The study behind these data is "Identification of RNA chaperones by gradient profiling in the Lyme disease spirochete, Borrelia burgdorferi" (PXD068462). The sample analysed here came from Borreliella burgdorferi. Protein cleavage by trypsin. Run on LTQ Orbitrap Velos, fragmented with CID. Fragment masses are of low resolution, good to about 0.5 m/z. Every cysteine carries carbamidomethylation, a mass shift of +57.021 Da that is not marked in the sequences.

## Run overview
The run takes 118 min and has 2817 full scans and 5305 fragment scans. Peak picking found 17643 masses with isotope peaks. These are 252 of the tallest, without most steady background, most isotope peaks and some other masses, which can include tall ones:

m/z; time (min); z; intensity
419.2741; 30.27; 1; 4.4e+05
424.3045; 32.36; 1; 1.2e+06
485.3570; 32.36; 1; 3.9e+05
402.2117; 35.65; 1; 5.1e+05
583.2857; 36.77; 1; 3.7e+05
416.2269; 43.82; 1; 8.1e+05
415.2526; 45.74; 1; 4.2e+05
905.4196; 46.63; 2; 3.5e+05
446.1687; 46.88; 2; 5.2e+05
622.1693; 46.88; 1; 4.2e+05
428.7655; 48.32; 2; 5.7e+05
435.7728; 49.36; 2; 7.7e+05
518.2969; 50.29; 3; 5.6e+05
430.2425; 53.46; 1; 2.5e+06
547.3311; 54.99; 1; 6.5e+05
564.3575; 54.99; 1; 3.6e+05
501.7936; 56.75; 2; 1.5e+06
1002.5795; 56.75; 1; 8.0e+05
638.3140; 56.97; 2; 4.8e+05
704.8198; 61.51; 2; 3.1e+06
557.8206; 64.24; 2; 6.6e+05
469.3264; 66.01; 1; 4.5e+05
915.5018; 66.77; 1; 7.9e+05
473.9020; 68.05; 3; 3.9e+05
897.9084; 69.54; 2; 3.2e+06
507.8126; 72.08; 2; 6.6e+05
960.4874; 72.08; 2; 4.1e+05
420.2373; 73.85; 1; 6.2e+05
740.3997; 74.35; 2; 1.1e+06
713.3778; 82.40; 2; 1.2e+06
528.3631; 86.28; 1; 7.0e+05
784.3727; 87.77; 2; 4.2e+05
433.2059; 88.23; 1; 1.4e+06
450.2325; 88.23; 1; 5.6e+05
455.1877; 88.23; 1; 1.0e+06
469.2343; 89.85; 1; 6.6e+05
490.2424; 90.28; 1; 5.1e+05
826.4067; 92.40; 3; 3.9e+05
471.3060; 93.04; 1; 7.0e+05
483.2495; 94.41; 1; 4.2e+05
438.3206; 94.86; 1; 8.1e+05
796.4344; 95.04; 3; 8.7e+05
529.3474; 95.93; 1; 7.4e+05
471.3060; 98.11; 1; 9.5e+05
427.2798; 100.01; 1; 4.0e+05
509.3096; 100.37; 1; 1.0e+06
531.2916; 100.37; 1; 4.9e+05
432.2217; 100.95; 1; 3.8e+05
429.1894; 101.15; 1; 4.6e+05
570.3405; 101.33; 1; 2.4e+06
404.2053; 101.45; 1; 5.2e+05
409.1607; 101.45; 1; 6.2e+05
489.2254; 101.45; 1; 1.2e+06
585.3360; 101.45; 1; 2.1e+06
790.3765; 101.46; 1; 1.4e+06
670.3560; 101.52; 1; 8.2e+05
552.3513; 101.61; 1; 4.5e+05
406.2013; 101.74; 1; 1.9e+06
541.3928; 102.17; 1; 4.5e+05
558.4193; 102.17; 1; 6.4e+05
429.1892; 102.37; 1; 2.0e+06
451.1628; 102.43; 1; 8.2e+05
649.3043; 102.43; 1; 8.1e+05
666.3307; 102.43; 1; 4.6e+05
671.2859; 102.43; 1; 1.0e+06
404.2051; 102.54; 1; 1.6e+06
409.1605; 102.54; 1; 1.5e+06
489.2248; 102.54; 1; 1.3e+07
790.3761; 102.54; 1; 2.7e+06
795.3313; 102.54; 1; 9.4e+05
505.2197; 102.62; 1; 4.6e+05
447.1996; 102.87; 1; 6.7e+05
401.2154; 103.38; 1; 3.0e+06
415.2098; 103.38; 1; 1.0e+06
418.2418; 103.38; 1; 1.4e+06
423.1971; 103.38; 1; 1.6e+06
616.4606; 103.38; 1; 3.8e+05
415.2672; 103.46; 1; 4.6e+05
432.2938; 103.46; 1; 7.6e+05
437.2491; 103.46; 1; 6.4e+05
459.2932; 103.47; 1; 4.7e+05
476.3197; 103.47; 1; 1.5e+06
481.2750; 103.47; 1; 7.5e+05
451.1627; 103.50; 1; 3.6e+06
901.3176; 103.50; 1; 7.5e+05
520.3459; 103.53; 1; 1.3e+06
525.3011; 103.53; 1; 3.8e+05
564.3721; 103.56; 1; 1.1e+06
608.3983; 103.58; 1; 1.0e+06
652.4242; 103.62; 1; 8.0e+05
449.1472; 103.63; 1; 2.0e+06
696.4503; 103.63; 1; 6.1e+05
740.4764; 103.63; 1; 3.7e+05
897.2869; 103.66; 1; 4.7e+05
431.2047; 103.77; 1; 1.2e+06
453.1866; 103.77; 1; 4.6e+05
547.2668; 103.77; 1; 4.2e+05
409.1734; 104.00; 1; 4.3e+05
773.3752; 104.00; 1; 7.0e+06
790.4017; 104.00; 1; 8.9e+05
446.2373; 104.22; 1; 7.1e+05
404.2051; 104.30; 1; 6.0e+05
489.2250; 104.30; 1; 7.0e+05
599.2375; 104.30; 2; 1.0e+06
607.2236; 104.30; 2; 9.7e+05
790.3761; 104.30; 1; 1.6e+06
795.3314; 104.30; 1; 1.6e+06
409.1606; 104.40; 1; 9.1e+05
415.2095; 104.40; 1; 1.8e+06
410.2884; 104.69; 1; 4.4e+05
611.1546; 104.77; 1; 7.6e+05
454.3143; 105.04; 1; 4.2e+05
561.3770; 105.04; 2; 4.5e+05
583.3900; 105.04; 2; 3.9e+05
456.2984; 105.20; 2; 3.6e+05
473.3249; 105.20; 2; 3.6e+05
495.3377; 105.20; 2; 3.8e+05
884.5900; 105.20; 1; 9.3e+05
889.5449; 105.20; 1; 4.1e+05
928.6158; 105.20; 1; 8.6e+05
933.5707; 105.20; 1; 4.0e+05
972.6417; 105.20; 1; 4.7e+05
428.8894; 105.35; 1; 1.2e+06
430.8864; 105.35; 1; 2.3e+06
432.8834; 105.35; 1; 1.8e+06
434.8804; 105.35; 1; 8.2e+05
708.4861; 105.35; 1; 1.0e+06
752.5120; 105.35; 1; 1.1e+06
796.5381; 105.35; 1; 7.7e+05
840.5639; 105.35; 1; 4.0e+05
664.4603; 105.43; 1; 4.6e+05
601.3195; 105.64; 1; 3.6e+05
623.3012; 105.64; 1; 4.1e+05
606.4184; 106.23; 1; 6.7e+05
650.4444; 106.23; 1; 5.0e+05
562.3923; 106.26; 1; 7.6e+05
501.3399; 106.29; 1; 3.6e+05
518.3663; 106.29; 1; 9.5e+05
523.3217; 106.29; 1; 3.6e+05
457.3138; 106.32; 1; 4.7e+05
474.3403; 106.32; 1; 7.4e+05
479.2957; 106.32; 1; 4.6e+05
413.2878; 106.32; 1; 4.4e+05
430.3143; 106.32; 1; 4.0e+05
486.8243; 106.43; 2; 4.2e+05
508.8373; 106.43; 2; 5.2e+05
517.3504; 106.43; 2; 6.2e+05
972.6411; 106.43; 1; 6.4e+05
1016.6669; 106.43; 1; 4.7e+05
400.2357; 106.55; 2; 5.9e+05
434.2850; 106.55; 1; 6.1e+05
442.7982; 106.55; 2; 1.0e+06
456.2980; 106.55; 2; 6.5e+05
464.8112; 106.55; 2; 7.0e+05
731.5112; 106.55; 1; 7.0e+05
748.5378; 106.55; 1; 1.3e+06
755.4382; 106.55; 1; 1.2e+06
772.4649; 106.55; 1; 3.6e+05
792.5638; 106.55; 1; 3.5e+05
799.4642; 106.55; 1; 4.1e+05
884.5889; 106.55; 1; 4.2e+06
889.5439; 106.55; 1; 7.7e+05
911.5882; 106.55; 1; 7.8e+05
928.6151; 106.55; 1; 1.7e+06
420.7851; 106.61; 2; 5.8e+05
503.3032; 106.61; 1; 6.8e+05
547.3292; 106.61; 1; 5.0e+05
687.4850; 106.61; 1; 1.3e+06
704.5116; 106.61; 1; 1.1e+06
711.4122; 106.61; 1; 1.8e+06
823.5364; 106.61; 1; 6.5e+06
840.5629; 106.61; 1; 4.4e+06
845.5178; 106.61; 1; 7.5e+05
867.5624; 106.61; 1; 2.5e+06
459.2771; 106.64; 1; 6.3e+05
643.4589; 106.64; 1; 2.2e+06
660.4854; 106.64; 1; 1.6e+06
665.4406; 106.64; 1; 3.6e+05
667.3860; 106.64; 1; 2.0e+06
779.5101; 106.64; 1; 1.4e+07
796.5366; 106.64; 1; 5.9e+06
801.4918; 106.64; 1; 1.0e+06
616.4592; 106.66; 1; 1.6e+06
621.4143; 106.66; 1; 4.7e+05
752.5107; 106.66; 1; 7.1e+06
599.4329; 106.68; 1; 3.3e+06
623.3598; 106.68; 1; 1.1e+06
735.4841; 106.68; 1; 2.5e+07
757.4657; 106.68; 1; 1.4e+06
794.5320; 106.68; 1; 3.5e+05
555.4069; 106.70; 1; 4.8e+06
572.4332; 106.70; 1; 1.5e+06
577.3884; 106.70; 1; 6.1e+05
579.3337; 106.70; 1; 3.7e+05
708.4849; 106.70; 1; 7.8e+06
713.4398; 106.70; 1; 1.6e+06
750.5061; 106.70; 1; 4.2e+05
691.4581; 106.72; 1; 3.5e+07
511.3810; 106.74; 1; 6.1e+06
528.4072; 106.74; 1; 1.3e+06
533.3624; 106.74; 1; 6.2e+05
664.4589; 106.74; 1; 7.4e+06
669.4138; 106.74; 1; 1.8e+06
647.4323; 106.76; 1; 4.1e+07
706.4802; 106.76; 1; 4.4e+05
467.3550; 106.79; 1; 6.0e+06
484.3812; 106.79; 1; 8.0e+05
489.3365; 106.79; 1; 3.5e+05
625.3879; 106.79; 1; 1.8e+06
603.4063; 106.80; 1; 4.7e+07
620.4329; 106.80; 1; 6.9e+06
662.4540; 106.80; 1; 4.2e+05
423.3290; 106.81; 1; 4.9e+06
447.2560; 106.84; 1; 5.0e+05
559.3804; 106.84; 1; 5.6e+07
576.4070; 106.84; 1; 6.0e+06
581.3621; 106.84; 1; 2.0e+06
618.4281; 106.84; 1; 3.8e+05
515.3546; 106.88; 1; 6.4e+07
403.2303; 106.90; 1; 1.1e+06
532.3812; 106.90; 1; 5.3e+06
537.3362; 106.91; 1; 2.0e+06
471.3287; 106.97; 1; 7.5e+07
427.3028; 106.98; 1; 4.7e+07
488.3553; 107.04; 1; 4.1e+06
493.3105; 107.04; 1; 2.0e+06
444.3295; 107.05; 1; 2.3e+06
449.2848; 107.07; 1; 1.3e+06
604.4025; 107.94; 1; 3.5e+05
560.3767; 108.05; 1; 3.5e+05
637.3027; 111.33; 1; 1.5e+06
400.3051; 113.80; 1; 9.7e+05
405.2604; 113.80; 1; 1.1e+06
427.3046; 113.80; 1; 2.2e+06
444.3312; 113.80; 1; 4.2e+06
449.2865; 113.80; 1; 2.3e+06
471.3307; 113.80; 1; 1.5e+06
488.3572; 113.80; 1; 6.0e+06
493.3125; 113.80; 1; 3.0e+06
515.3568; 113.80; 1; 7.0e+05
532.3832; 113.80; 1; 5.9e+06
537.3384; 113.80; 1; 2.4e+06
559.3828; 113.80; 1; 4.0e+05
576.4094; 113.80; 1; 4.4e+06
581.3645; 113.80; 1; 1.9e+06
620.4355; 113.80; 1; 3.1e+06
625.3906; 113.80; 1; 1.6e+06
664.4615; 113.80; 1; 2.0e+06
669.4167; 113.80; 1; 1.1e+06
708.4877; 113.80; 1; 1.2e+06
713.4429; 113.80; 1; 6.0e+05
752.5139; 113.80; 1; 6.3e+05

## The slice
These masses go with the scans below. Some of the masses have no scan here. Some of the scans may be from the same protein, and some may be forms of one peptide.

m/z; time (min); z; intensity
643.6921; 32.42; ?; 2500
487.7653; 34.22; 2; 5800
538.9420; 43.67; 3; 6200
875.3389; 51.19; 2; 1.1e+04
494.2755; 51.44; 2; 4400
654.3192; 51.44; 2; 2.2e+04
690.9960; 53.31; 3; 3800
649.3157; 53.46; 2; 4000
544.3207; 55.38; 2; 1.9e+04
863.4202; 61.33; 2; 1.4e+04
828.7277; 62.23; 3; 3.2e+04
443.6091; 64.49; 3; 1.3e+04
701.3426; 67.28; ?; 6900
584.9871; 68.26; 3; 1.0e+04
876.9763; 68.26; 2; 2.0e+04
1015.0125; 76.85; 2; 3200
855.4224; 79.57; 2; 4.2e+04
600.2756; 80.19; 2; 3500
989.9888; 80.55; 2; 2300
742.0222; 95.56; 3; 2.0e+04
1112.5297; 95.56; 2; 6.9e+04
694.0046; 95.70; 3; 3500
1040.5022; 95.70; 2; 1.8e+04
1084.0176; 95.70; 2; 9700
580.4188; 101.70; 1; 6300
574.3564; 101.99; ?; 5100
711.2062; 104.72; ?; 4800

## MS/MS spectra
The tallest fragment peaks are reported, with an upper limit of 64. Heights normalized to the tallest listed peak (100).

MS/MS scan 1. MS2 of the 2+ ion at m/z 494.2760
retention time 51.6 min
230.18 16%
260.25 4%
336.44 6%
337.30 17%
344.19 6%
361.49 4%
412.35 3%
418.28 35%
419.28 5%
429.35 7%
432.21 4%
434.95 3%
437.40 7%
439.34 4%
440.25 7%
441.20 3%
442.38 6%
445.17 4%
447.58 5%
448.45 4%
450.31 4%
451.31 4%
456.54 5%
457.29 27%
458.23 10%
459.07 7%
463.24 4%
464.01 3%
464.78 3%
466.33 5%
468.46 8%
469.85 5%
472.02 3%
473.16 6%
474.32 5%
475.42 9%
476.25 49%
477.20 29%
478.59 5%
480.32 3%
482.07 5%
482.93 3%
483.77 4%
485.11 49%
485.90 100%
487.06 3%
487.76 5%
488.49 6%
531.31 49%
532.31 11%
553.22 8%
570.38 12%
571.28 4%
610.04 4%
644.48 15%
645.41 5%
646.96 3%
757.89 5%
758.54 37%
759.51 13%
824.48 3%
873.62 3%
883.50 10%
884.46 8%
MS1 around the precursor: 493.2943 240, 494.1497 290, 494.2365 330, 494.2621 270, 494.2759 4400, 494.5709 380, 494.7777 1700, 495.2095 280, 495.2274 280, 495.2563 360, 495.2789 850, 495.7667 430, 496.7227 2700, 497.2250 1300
Proposed sequence: NDNIIGTIK
Conf.: secure, 99%
What each peak is: {"230.18": "b2", "260.25": "y2", "344.19": "b3", "418.28": "y4", "419.28": "y4 M+1", "439.34": "b4-H2O", "440.25": "b4-NH3", "457.29": "b4", "458.23": "b4 M+1", "485.11": "p-H2O++", "531.31": "y5", "532.31": "y5 M+1", "553.22": "b5-NH3", "570.38": "b5", "571.28": "b5 M+1", "644.48": "y6", "645.41": "y6 M+1", "758.54": "y7", "759.51": "y7 M+1", "824.48": "b8-NH3", "873.62": "y8"}

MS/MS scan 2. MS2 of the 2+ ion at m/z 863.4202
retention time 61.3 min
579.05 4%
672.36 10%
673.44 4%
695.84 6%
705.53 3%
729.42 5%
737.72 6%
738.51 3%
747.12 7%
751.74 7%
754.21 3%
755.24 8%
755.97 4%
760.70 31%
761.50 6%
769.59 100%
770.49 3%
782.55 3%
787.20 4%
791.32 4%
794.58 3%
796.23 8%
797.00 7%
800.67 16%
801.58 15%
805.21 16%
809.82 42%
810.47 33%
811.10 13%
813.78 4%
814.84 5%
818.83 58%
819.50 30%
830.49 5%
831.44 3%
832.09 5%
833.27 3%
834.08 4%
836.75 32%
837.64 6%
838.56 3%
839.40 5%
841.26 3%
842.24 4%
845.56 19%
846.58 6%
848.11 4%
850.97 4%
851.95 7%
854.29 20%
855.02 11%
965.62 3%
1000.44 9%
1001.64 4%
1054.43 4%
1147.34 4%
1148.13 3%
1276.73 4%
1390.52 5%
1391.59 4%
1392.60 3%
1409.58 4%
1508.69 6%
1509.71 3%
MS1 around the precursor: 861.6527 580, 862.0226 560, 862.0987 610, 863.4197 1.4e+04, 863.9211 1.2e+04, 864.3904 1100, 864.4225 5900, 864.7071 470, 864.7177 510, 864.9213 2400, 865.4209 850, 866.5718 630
Proposed sequence: ATEEQLKTVM(+15.99)ENFVA
Conf.: secure, 98%
What each peak is: {"672.36": "b6", "673.44": "b6 M+1", "769.59": "b13++", "782.55": "b7-H2O", "800.67": "b7", "818.83": "b14++ or y14-H2O++", "854.29": "p-H2O++", "1000.44": "b9", "1054.43": "y9", "1276.73": "b11"}

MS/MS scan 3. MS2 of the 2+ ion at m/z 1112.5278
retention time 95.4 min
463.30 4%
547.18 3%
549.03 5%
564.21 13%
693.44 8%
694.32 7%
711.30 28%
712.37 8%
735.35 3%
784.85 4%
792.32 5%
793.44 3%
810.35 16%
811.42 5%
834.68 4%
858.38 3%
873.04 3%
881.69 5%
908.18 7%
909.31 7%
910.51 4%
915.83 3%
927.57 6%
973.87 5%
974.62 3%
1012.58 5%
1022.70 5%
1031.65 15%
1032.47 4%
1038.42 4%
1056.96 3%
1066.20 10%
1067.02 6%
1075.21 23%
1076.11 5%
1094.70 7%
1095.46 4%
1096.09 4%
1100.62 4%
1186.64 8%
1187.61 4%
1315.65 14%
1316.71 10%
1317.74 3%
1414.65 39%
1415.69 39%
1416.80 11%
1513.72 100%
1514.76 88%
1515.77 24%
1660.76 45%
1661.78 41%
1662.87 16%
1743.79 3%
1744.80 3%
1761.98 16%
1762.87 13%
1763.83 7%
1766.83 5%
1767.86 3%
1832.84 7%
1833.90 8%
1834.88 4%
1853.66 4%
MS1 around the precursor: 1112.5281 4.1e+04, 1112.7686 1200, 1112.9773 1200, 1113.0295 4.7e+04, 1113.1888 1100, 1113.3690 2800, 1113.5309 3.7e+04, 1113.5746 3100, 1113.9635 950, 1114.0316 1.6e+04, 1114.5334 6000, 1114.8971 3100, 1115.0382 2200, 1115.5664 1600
Proposed sequence: SLGISPFHEFAEVVFTANDSG
Conf.: secure, 99%
What each peak is: {"463.30": "y5", "547.18": "y6-NH3", "564.21": "y6", "711.30": "y7", "712.37": "y7 M+1", "792.32": "y8-H2O", "810.35": "y8", "927.57": "y17++", "1012.58": "y19++", "1031.65": "b19++", "1038.42": "y10", "1066.20": "b20-H2O++", "1075.21": "b20++", "1186.64": "b11", "1187.61": "b11 M+1", "1315.65": "b12", "1316.71": "b12 M+1", "1414.65": "b13", "1415.69": "b13 M+1", "1513.72": "b14", "1514.76": "b14 M+1", "1660.76": "b15", "1661.78": "b15 M+1", "1743.79": "b16-H2O", "1744.80": "b16-H2O M+1", "1761.98": "b16", "1762.87": "b16 M+1", "1766.83": "y16", "1767.86": "y16 M+1", "1832.84": "b17", "1833.90": "b17 M+1"}

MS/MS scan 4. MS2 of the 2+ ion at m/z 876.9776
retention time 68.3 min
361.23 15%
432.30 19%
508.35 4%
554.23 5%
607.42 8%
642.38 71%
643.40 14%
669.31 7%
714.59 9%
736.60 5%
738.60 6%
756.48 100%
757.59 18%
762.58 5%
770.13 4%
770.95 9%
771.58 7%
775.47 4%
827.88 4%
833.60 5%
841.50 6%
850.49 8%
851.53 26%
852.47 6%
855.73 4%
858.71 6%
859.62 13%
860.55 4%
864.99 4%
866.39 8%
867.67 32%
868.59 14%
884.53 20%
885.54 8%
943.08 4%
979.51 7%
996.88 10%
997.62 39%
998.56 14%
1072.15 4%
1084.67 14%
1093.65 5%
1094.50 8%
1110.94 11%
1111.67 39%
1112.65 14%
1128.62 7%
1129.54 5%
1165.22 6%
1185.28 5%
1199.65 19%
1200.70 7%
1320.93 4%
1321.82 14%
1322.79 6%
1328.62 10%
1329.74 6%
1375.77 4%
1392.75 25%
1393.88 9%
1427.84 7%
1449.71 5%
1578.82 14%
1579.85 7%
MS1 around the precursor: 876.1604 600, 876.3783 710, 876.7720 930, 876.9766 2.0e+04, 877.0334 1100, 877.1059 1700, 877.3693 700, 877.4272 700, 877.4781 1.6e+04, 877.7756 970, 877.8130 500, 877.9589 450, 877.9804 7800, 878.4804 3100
Proposed sequence: VIIVEDSIQNPIAGER
Conf.: secure, 99%
What each peak is: {"361.23": "y3", "432.30": "y4", "642.38": "y6", "643.40": "y6 M+1", "669.31": "b6", "714.59": "y13++", "756.48": "y7 or b7", "770.95": "y14++", "841.50": "a8", "851.53": "b8-H2O", "852.47": "b8-H2O M+1", "867.67": "p-H2O++", "884.53": "y8", "885.54": "y8 M+1", "997.62": "y9", "998.56": "y9 M+1", "1084.67": "y10", "1093.65": "b10-H2O", "1111.67": "b10", "1112.65": "b10 M+1", "1199.65": "y11", "1200.70": "y11 M+1", "1321.82": "b12", "1322.79": "b12 M+1", "1328.62": "y12", "1329.74": "y12 M+1", "1375.77": "b13-NH3", "1392.75": "b13", "1393.88": "b13 M+1", "1427.84": "y13", "1449.71": "b14", "1578.82": "b15", "1579.85": "b15 M+1"}

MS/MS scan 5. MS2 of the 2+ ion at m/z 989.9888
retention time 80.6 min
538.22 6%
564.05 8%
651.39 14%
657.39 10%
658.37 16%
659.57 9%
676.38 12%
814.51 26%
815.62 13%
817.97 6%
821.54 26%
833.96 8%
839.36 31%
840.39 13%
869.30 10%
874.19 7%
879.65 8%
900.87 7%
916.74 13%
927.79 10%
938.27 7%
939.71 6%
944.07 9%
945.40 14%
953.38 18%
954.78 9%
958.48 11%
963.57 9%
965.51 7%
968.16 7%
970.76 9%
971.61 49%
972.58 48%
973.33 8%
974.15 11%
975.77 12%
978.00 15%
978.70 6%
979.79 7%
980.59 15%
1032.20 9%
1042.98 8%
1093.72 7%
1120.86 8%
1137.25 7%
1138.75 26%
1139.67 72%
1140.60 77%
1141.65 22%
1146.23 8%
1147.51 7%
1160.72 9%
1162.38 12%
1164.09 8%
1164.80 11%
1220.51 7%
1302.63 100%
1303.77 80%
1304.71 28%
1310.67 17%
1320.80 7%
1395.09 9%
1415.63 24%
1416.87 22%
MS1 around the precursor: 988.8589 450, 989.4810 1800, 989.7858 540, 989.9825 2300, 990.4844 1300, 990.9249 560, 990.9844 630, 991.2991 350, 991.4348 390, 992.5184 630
Proposed sequence: TADFQIYPDIYLNNYK at M+1
Conf.: secure, 99%
What each peak is: {"538.22": "y4", "651.39": "y5", "658.37": "b6-H2O", "676.38": "b6", "814.51": "y6", "815.62": "y6 M+1", "821.54": "b7-H2O", "839.36": "b7", "840.39": "b7 M+1", "980.59": "p-H2O++", "1139.67": "y9", "1147.51": "b10-NH3", "1302.63": "y10", "1303.77": "y10 M+1", "1310.67": "b11-NH3", "1415.63": "y11"}

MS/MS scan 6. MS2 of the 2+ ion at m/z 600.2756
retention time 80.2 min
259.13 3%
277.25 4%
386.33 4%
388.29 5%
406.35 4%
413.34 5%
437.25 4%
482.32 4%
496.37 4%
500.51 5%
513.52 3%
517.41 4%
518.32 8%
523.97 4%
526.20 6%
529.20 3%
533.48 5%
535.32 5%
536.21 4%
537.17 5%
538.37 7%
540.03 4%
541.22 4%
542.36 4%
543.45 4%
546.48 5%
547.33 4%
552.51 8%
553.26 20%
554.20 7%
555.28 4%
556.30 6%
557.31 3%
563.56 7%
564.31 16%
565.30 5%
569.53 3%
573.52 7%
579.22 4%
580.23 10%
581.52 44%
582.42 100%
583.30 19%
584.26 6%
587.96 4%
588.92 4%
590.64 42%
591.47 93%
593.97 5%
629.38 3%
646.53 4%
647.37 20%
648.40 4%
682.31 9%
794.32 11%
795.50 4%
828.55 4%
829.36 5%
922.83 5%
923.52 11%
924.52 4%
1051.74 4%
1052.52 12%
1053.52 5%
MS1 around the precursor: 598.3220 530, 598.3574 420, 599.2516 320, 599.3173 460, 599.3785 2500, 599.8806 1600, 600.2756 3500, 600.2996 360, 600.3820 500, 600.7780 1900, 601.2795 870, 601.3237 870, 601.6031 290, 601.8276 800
Proposed sequence: IGLSFEFEEE
Conf.: probable, 95%
What each peak is: {"259.13": "y2-H2O", "277.25": "y2", "518.32": "b5", "535.32": "y4-H2O", "553.26": "y4", "554.20": "y4 M+1", "591.47": "p-H2O++", "629.38": "b6-H2O", "647.37": "b6", "648.40": "b6 M+1", "682.31": "y5", "794.32": "b7", "795.50": "b7 M+1", "829.36": "y6", "923.52": "b8", "924.52": "b8 M+1", "1052.52": "b9", "1053.52": "b9 M+1"}

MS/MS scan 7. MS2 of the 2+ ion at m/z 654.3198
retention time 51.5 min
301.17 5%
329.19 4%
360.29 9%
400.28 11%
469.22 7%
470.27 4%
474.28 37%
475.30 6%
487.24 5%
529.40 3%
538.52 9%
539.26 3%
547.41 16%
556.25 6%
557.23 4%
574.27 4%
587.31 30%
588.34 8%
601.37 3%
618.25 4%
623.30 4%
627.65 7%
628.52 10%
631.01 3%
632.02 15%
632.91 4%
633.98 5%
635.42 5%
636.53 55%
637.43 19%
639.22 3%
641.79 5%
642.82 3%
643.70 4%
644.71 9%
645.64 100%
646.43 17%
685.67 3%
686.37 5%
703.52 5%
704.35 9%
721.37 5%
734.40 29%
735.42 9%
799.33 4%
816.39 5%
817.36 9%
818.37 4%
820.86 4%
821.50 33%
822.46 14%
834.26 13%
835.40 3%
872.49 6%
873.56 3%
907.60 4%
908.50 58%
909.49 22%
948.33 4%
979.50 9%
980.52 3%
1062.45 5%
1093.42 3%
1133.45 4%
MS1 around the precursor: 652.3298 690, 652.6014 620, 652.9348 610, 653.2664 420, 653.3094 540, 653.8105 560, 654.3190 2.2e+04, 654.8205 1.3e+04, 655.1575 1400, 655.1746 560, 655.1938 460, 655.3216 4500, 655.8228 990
Proposed sequence: VDNASSFLNNAR
Conf.: secure, 99%
What each peak is: {"301.17": "a3", "329.19": "b3", "360.29": "y3", "400.28": "b4", "469.22": "b5-H2O", "474.28": "y4", "475.30": "y4 M+1", "487.24": "b5", "538.52": "y10-H2O++", "547.41": "y10++", "556.25": "b6-H2O", "574.27": "b6", "587.31": "y5", "588.34": "y5 M+1", "645.64": "p-H2O++", "704.35": "b7-NH3", "721.37": "b7", "734.40": "y6", "735.42": "y6 M+1", "816.39": "b8-H2O", "817.36": "b8-NH3", "818.37": "b8-NH3 M+1", "821.50": "y7", "822.46": "y7 M+1", "908.50": "y8", "909.49": "y8 M+1", "948.33": "b9", "979.50": "y9", "980.52": "y9 M+1", "1062.45": "b10", "1133.45": "b11"}

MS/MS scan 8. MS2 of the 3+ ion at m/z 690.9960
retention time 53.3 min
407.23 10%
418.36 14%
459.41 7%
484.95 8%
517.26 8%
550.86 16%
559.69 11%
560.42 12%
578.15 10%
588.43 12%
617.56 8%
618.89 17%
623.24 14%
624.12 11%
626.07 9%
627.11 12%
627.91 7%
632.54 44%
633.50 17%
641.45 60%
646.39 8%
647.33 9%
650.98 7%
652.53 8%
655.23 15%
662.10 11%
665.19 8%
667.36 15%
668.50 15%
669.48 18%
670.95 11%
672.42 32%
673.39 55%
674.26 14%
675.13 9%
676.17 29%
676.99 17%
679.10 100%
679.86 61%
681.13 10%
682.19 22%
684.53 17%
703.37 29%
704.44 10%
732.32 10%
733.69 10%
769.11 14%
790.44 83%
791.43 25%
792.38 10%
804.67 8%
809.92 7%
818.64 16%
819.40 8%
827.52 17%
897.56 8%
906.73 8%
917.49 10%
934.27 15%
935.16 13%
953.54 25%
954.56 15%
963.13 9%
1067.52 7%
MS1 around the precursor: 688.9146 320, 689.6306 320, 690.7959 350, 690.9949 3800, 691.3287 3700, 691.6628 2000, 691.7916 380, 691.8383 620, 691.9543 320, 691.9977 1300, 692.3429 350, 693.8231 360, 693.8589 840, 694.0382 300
Proposed sequence: VSSSHAYANSNYSDAVSALK
Conf.: secure, 99%
What each peak is: {"418.36": "y4", "459.41": "b9++", "517.26": "y5", "559.69": "b11++", "588.43": "y6", "632.54": "b12-H2O++", "641.45": "b12++", "703.37": "y7", "704.44": "y7 M+1", "732.32": "b7", "790.44": "y8", "791.43": "y8 M+1", "827.52": "b16++", "906.73": "b18++", "917.49": "b9", "953.54": "y9", "954.56": "y9 M+1", "963.13": "b19++", "1067.52": "y10"}

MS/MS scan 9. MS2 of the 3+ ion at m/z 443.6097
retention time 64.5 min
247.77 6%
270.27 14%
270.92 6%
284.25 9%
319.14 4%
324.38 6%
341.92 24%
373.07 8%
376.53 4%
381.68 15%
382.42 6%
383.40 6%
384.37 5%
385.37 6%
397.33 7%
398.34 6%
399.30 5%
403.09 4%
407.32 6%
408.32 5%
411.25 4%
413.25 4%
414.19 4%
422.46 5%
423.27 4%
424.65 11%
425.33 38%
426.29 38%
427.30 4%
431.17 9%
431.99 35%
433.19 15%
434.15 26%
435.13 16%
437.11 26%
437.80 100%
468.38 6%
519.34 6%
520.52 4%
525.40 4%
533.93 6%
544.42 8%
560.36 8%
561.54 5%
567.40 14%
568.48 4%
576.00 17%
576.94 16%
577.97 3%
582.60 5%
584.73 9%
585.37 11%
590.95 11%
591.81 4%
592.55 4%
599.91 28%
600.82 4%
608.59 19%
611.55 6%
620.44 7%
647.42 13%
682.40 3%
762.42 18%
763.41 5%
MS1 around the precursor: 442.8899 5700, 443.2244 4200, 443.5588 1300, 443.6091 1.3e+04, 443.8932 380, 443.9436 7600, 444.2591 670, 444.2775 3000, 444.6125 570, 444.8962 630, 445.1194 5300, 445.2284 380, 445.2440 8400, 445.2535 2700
Proposed sequence: IKILVDSNSLVK
Conf.: secure, 99%
What each peak is: {"284.25": "b5++", "341.92": "b6++", "381.68": "y7++", "431.17": "y8++", "437.80": "p-H2O+++", "468.38": "b4", "560.36": "y5", "567.40": "b5", "568.48": "b5 M+1", "608.59": "y11++", "647.42": "y6", "682.40": "b6", "762.42": "y7", "763.41": "y7 M+1"}

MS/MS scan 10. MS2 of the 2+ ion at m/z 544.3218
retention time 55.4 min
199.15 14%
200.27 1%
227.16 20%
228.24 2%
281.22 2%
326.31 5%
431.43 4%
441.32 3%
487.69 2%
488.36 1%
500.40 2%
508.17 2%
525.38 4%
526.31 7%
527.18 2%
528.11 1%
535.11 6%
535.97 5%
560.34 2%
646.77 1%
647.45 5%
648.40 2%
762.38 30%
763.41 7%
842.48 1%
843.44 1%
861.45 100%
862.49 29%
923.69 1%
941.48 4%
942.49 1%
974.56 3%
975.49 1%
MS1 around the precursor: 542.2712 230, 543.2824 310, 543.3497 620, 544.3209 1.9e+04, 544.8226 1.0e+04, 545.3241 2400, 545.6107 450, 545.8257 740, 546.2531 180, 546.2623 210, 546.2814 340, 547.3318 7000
Compared with scan 9, this peptide measures about 241.18 Da lighter. The peaks in common include scan 9's y6, y7 and y8++. Shifted by that mass, divided by the ion's charge: scan 9's b4 to 227.16 (b2 here), b5 to 326.31 (b3 here), b6 to 441.32 (b4 here), y11++ to 487.69 (y9++ here).
Proposed sequence: ILVDSNSLVK
Conf.: secure, 99%
What each peak is: {"199.15": "a2", "227.16": "b2", "326.31": "b3", "431.43": "y8++", "441.32": "b4", "487.69": "y9++", "647.45": "y6", "648.40": "y6 M+1", "762.38": "y7", "763.41": "y7 M+1", "842.48": "b8", "861.45": "y8", "862.49": "y8 M+1", "941.48": "b9", "942.49": "b9 M+1", "974.56": "y9", "975.49": "y9 M+1"}

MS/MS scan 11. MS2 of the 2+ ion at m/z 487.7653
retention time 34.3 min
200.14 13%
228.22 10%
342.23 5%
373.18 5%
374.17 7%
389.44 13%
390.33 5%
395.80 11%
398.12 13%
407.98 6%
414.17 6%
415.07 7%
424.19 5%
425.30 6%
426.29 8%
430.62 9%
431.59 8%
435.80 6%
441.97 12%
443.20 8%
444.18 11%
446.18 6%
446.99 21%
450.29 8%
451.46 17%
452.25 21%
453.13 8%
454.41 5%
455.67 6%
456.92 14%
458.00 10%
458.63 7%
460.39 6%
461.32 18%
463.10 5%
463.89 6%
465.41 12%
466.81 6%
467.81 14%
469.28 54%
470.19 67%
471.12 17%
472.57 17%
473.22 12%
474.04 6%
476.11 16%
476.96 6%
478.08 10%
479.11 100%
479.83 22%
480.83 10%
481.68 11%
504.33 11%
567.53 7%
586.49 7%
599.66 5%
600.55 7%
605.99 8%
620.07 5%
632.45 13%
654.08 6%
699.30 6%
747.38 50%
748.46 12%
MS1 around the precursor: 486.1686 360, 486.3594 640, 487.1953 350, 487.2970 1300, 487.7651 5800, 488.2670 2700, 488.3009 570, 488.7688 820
Proposed sequence: NIDKDLTR
Conf.: secure, 99%
What each peak is: {"200.14": "a2", "228.22": "b2", "389.44": "y3", "454.41": "b4-NH3", "479.11": "p-H2O++", "504.33": "y4", "586.49": "b5", "632.45": "y5", "699.30": "b6", "747.38": "y6", "748.46": "y6 M+1"}

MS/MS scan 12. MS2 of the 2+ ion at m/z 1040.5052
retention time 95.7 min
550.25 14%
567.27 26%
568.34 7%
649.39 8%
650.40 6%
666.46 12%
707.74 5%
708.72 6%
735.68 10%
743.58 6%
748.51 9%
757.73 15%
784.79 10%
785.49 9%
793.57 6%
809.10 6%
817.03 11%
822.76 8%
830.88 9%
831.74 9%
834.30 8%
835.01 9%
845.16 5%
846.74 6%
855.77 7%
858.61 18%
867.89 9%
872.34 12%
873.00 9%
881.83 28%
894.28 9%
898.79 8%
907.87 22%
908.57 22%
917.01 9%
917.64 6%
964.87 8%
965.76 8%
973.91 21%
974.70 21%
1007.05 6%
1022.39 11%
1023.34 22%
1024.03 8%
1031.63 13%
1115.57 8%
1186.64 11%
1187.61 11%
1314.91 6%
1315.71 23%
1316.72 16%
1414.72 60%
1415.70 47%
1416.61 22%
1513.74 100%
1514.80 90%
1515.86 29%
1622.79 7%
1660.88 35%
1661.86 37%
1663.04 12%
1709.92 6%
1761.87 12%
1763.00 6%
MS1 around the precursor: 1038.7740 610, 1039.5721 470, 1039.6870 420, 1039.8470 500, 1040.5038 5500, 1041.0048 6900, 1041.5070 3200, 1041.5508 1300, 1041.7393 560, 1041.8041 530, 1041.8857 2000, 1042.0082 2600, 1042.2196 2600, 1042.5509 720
Relative to scan 3, this peptide measures about 144.05 Da lighter. Recurring here: scan 3's b11, b12, b13, b14, b15 and b16. Moved by the same mass: that scan's y7 to 567.27 (y5 here), y8 to 666.46 (y6 here), y16 to 1622.79 (y14 here).
Proposed sequence: SLGISPFHEFAEVVFTAND
Conf.: secure, 99%
What each peak is: {"550.25": "y5-NH3", "567.27": "y5", "568.34": "y5 M+1", "649.39": "y6-NH3 or b12-H2O++", "666.46": "y6", "917.01": "b17++", "1031.63": "p-H2O++", "1115.57": "b10", "1186.64": "b11", "1315.71": "b12", "1316.72": "b12 M+1", "1414.72": "b13", "1415.70": "b13 M+1", "1513.74": "b14", "1514.80": "b14 M+1", "1622.79": "y14", "1660.88": "b15", "1661.86": "b15 M+1", "1709.92": "y15", "1761.87": "b16", "1763.00": "b16 M+1"}

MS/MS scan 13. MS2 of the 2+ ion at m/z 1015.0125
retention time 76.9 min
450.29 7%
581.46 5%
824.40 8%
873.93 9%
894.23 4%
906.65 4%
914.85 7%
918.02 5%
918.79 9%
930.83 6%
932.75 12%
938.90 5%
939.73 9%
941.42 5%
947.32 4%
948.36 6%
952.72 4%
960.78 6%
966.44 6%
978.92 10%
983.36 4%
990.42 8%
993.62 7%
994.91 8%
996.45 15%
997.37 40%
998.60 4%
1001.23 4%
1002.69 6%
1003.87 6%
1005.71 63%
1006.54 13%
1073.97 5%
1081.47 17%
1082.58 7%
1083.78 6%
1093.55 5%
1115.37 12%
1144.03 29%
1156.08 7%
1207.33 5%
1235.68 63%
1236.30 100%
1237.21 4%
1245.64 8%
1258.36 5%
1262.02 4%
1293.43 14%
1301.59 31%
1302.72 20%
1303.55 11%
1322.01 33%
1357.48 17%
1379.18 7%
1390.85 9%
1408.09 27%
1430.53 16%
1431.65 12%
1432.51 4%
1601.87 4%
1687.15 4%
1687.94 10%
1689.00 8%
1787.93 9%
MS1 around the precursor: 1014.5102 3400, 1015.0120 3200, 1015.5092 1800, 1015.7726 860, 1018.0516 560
Proposed sequence: QIVSGLEGYYTEEELLGK at M+1
Conf.: favoured, 80%
Competing matches: other [outside chance, 20%]
What each peak is: {"581.46": "b6-NH3", "947.32": "b9", "1005.71": "p-H2O++", "1081.47": "y9", "1093.55": "b10-NH3", "1301.59": "y11", "1302.72": "y11 M+1", "1430.53": "y12", "1431.65": "y12 M+1", "1687.94": "y15", "1689.00": "y15 M+1"}

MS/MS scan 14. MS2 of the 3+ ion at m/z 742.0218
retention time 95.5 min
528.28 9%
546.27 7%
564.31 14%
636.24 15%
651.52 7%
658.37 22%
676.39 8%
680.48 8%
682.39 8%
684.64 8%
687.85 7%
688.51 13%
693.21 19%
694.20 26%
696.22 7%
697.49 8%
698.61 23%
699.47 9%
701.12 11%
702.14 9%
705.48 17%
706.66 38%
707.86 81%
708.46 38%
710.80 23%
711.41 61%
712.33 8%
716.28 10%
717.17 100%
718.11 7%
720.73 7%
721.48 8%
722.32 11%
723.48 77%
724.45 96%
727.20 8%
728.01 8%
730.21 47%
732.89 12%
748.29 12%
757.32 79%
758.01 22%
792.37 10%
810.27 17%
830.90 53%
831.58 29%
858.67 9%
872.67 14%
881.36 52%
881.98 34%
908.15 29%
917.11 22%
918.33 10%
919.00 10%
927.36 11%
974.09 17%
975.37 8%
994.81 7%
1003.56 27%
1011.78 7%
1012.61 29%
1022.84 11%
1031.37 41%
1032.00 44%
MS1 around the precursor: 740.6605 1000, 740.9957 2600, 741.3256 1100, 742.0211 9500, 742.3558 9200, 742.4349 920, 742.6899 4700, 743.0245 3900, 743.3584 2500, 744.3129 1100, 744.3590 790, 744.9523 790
The same neutral mass as scan 3, in a different charge state and at about the same time. Shared peaks include that scan's b19++, y6, y7, y8, y17++ and y19++.
Proposed sequence: SLGISPFHEFAEVVFTANDSG
Conf.: secure, 99%
What each peak is: {"564.31": "y6", "658.37": "b12++", "707.86": "b13++", "711.41": "y7", "712.33": "y7 M+1", "757.32": "b14++", "792.37": "y8-H2O", "810.27": "y8", "830.90": "b15++", "881.36": "b16++", "917.11": "b17++", "927.36": "y17++", "974.09": "b18++", "1012.61": "y19++", "1031.37": "b19++"}

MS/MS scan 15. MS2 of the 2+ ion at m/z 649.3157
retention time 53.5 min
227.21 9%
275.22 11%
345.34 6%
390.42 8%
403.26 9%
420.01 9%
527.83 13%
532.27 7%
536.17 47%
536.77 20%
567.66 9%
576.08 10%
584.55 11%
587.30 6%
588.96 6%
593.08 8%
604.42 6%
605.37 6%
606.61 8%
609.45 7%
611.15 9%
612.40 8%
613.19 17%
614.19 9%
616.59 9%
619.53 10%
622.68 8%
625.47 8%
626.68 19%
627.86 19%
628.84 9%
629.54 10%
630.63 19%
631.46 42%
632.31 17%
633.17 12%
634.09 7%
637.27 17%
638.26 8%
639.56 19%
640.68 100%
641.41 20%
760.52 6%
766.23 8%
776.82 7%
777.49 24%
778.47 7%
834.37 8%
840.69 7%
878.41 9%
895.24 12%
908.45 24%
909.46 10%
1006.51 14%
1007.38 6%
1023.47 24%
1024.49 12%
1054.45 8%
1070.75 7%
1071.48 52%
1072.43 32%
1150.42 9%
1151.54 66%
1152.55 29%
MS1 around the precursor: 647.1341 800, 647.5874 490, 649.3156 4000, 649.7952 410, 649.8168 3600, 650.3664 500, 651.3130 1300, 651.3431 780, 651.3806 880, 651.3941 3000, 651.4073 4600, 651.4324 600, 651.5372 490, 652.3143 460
Proposed sequence: ILYMMNEQKQ
Conf.: secure, 99%
What each peak is: {"227.21": "b2", "275.22": "y2", "390.42": "b3", "403.26": "y3", "532.27": "y4", "536.17": "y8++", "593.08": "y9++", "640.68": "p-H2O++", "766.23": "b6", "777.49": "y6", "778.47": "y6 M+1", "878.41": "b7-NH3", "908.45": "y7", "909.46": "y7 M+1", "1006.51": "b8-NH3", "1007.38": "b8-NH3 M+1", "1023.47": "b8", "1024.49": "b8 M+1", "1054.45": "y8-NH3", "1071.48": "y8", "1072.43": "y8 M+1", "1151.54": "b9", "1152.55": "b9 M+1"}

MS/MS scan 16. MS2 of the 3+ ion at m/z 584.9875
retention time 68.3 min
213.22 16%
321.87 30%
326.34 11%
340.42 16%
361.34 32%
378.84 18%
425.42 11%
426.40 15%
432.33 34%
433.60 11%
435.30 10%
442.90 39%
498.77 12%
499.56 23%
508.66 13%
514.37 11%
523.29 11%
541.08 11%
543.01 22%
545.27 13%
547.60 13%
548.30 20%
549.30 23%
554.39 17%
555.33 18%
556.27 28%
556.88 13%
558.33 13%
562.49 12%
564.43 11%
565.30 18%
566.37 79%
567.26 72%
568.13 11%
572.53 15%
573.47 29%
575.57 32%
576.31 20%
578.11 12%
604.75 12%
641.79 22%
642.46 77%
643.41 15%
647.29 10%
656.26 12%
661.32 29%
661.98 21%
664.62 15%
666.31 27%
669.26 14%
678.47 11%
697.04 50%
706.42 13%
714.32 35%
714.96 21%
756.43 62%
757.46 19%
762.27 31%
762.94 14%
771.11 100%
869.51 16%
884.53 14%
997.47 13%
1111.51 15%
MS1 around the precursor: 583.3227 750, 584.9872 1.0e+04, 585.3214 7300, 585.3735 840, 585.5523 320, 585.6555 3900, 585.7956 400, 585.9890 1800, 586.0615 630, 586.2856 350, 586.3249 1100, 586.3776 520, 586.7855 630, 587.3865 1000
Same neutral mass as scan 4, at another charge and at about the same time. Recurring here: scan 4's b10, y3, y4, y6, y8, y13++ and y14++.
Proposed sequence: VIIVEDSIQNPIAGER
Conf.: secure, 99%
What each peak is: {"213.22": "b2", "321.87": "y6++", "326.34": "b3", "361.34": "y3", "378.84": "y7++ or b7++", "425.42": "b4", "432.33": "y4", "435.30": "b8++", "442.90": "y8++", "499.56": "y9++ or b9++", "543.01": "y10++", "545.27": "y5", "547.60": "b10-H2O++", "554.39": "b5", "642.46": "y6", "643.41": "y6 M+1", "697.04": "b13++", "714.32": "y13++", "756.43": "y7 or b7", "771.11": "y14++", "869.51": "b8", "884.53": "y8", "997.47": "y9 or b9", "1111.51": "b10"}

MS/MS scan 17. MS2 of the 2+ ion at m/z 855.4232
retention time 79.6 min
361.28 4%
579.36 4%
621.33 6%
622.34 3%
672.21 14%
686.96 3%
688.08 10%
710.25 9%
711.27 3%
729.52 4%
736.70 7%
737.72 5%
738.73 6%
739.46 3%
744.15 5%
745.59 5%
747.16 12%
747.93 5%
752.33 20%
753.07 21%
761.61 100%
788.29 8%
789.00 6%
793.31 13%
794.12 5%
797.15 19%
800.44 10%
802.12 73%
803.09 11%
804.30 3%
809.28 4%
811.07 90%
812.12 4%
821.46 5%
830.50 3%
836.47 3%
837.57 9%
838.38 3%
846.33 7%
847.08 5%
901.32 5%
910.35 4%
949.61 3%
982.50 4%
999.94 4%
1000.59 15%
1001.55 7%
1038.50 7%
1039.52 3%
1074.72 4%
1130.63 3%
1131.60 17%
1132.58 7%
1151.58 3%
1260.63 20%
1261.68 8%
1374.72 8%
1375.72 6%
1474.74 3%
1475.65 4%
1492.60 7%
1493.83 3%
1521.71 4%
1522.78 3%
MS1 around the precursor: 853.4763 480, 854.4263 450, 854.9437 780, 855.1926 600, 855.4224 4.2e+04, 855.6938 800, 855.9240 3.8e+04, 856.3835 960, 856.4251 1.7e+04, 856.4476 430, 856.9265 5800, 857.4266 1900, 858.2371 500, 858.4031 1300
Relative to scan 2, this peptide measures about 15.99 Da lighter. The peaks in common include that scan's b6, b7 and b9. Shifted by that mass, divided by the ion's charge: scan 2's b11 to 1260.63, b13++ to 761.61, y9 to 1038.50.
Proposed sequence: ATEEQLKTVMENFVA
Conf.: secure, 99%
What each peak is: {"579.36": "y5", "672.21": "b6", "688.08": "b12++", "710.25": "y6", "711.27": "y6 M+1", "761.61": "b13++", "800.44": "b7", "802.12": "b14-H2O++", "811.07": "b14++ or y14-H2O++", "982.50": "b9-H2O", "1000.59": "b9", "1001.55": "b9 M+1", "1038.50": "y9", "1039.52": "y9 M+1", "1131.60": "b10", "1132.58": "b10 M+1", "1151.58": "y10", "1260.63": "b11", "1374.72": "b12", "1375.72": "b12 M+1", "1521.71": "b13", "1522.78": "b13 M+1"}

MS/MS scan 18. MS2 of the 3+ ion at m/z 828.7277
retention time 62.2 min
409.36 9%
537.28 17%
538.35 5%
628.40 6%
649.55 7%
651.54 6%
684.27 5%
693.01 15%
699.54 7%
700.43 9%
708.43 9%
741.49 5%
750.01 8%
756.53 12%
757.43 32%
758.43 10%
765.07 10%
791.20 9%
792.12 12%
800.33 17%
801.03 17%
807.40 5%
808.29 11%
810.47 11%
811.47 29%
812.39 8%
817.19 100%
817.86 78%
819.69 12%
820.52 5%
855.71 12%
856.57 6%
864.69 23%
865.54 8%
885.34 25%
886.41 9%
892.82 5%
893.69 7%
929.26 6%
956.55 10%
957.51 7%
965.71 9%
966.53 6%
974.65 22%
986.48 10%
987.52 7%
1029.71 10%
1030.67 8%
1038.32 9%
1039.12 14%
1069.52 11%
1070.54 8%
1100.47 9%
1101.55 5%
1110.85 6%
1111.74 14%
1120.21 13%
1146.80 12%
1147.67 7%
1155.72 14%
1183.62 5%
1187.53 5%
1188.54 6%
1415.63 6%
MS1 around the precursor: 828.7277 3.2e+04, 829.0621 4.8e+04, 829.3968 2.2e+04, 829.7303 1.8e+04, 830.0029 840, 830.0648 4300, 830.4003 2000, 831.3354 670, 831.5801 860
Proposed sequence: KAEDALQEALNNSNTQGYQYAR
Conf.: secure, 99%
What each peak is: {"409.36": "y3", "537.28": "y4", "538.35": "y4 M+1", "628.40": "b6", "649.55": "b12++", "651.54": "y11++", "693.01": "b13++", "700.43": "y5", "708.43": "y12++", "750.01": "b14++", "757.43": "y6", "758.43": "y6 M+1", "765.07": "y13++", "800.33": "y14++ or b15++", "864.69": "b16++", "885.34": "y7 or b8", "892.82": "b17++", "929.26": "y16++", "956.55": "b9", "957.51": "b9 M+1", "965.71": "b18-H2O++", "974.65": "b18++", "986.48": "y8", "987.52": "y8 M+1", "1029.71": "b19-H2O++", "1038.32": "b19++", "1069.52": "b10", "1070.54": "b10 M+1", "1100.47": "y9", "1101.55": "y9 M+1", "1120.21": "b20++", "1146.80": "b21-H2O++", "1155.72": "b21++", "1183.62": "b11", "1187.53": "y10", "1415.63": "y12"}

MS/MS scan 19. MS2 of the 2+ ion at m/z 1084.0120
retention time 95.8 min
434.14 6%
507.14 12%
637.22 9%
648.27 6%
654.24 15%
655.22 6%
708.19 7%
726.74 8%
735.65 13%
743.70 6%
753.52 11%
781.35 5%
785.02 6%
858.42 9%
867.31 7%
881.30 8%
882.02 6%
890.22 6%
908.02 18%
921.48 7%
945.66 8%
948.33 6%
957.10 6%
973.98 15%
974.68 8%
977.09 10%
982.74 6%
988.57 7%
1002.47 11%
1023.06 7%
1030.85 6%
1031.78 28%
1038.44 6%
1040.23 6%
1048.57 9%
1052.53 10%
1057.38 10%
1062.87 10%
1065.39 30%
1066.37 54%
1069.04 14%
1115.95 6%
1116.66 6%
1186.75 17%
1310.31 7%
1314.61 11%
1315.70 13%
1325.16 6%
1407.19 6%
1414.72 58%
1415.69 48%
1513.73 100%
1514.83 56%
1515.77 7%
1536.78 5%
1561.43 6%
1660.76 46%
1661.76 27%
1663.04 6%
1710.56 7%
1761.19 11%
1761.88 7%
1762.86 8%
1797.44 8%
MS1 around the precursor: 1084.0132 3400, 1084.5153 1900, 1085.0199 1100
Relative to scan 3, this peptide measures about 57.03 Da lighter. The peaks in common include that scan's b11, b12, b13, b14, b15 and b16. Shifted by that mass: that scan's y6 to 507.14 (y5 here), y7 to 654.24 (y6 here), y8 to 753.52 (y7 here).
Proposed sequence: SLGISPFHEFAEVVFTANDS
Conf.: probable, 90%
What each peak is: {"507.14": "y5", "637.22": "y6-NH3", "654.24": "y6", "655.22": "y6 M+1", "753.52": "y7", "973.98": "b18++", "1031.78": "b19++ or y19-H2O++", "1052.53": "y10", "1186.75": "b11", "1315.70": "b12", "1414.72": "b13", "1415.69": "b13 M+1", "1513.73": "b14", "1514.83": "b14 M+1", "1660.76": "b15", "1661.76": "b15 M+1", "1761.88": "b16", "1762.86": "b16 M+1"}

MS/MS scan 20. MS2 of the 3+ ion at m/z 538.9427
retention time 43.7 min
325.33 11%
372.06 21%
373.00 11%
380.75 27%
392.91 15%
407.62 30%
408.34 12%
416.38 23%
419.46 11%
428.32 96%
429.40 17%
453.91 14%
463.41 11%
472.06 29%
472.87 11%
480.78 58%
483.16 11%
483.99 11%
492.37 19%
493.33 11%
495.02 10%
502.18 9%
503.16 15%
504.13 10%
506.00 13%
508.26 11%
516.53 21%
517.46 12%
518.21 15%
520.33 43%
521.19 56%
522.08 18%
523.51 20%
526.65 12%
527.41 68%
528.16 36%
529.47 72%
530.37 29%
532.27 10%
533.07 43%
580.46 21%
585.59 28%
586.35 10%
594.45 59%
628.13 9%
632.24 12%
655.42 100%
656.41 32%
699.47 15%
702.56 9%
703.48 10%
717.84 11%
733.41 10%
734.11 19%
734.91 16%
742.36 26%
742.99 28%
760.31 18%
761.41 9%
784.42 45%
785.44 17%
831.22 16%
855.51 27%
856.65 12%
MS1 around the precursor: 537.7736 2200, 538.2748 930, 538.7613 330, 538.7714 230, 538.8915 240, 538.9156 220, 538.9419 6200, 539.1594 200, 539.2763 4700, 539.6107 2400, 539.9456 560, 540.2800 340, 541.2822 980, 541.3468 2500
Proposed sequence: MKENEQAENLPIAK
Conf.: secure, 99%
What each peak is: {"392.91": "y7++", "416.38": "b7++", "428.32": "y4", "429.40": "y4 M+1", "480.78": "b8++", "492.37": "y9++", "503.16": "b4", "533.07": "p-H2O+++", "594.45": "b10++", "632.24": "b5", "655.42": "y6", "656.41": "y6 M+1", "699.47": "b12++", "742.36": "y13++ or b6-H2O", "760.31": "b6", "761.41": "b6 M+1", "784.42": "y7", "785.44": "y7 M+1", "855.51": "y8", "856.65": "y8 M+1"}

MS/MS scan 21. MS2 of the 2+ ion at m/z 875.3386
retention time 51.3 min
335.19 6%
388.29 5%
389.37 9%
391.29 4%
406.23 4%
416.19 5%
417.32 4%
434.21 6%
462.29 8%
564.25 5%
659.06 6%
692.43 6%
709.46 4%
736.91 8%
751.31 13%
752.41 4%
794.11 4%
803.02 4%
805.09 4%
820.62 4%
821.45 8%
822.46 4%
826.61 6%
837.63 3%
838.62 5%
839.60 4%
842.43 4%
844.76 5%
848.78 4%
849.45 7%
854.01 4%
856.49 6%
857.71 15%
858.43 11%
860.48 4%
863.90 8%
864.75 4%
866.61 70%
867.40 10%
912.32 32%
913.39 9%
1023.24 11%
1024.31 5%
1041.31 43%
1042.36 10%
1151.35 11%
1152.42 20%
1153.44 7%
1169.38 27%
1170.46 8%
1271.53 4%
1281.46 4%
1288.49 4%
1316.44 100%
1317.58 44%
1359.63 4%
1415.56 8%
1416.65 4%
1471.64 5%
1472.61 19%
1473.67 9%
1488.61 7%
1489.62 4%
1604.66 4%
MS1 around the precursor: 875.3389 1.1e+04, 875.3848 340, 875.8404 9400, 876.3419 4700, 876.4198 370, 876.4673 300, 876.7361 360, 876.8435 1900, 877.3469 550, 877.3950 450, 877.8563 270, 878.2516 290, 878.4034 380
Proposed sequence: not identified

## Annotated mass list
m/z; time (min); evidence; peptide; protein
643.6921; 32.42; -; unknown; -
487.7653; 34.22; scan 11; NIDKDLTR; BB_0367
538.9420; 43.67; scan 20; MKENEQAENLPIAK; metG
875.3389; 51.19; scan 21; unknown; -
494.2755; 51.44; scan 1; NDNIIGTIK; BB_0367
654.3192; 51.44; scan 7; VDNASSFLNNAR; Immunogenic protein P37 (O50846)
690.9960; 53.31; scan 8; VSSSHAYANSNYSDAVSALK; Immunogenic protein P37 (O50846)
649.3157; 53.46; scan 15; ILYMMNEQKQ; BB_0367
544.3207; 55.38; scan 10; ILVDSNSLVK; BB_0367
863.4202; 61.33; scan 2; ATEEQLKTVM(+15.99)ENFVA; ALB of Bos taurus, a contaminant
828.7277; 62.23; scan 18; KAEDALQEALNNSNTQGYQYAR; Immunogenic protein P37 (O50846)
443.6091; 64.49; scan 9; IKILVDSNSLVK; BB_0367
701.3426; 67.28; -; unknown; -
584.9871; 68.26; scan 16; VIIVEDSIQNPIAGER; metG
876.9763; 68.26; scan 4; VIIVEDSIQNPIAGER; metG
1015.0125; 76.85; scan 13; QIVSGLEGYYTEEELLGK at M+1 (uncertain); metG, if the peptide is right
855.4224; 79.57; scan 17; ATEEQLKTVMENFVA; ALB of Bos taurus, a contaminant
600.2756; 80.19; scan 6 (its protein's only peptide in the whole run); IGLSFEFEEE; nusA (rests on one peptide)
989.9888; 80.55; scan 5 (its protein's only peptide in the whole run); TADFQIYPDIYLNNYK at M+1; Uncharacterized protein (A0A0H3C3J1) (rests on one peptide)
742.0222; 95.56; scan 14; SLGISPFHEFAEVVFTANDSG; TTR of Bos taurus, a contaminant
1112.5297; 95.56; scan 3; SLGISPFHEFAEVVFTANDSG; TTR of Bos taurus, a contaminant
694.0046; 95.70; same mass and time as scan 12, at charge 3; SLGISPFHEFAEVVFTAND; TTR of Bos taurus, a contaminant
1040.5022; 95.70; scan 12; SLGISPFHEFAEVVFTAND; TTR of Bos taurus, a contaminant
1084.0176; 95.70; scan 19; SLGISPFHEFAEVVFTANDS; TTR of Bos taurus, a contaminant
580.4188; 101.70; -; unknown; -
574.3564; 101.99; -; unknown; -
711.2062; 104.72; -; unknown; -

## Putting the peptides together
- Scans 1, 9, 10, 11 and 15: 5 peptides of Putative phosphotransferase enzyme IIB component BB_0367 (BB_0367, O51340). These scans cover residues 28-47, 54-62 and 83-92 of its 92 residues.
- Scans 3, 12, 14 and 19: 3 peptides of Transthyretin (TTR, O46375, Bos taurus), a common contaminant. These scans cover residues 101-121 of its 147 residues.
- Scans 4, 16 and 20: 2 peptides of Methionine--tRNA ligase (metG, Q44951). These scans cover residues 550-563 and 658-673 of its 734 residues. Scan 13 may belong here too.
- Scans 7, 8 and 18: 3 peptides of Immunogenic protein P37 (BB_K45, O50846). These scans cover residues 162-173, 193-212 and 224-245 of its 301 residues.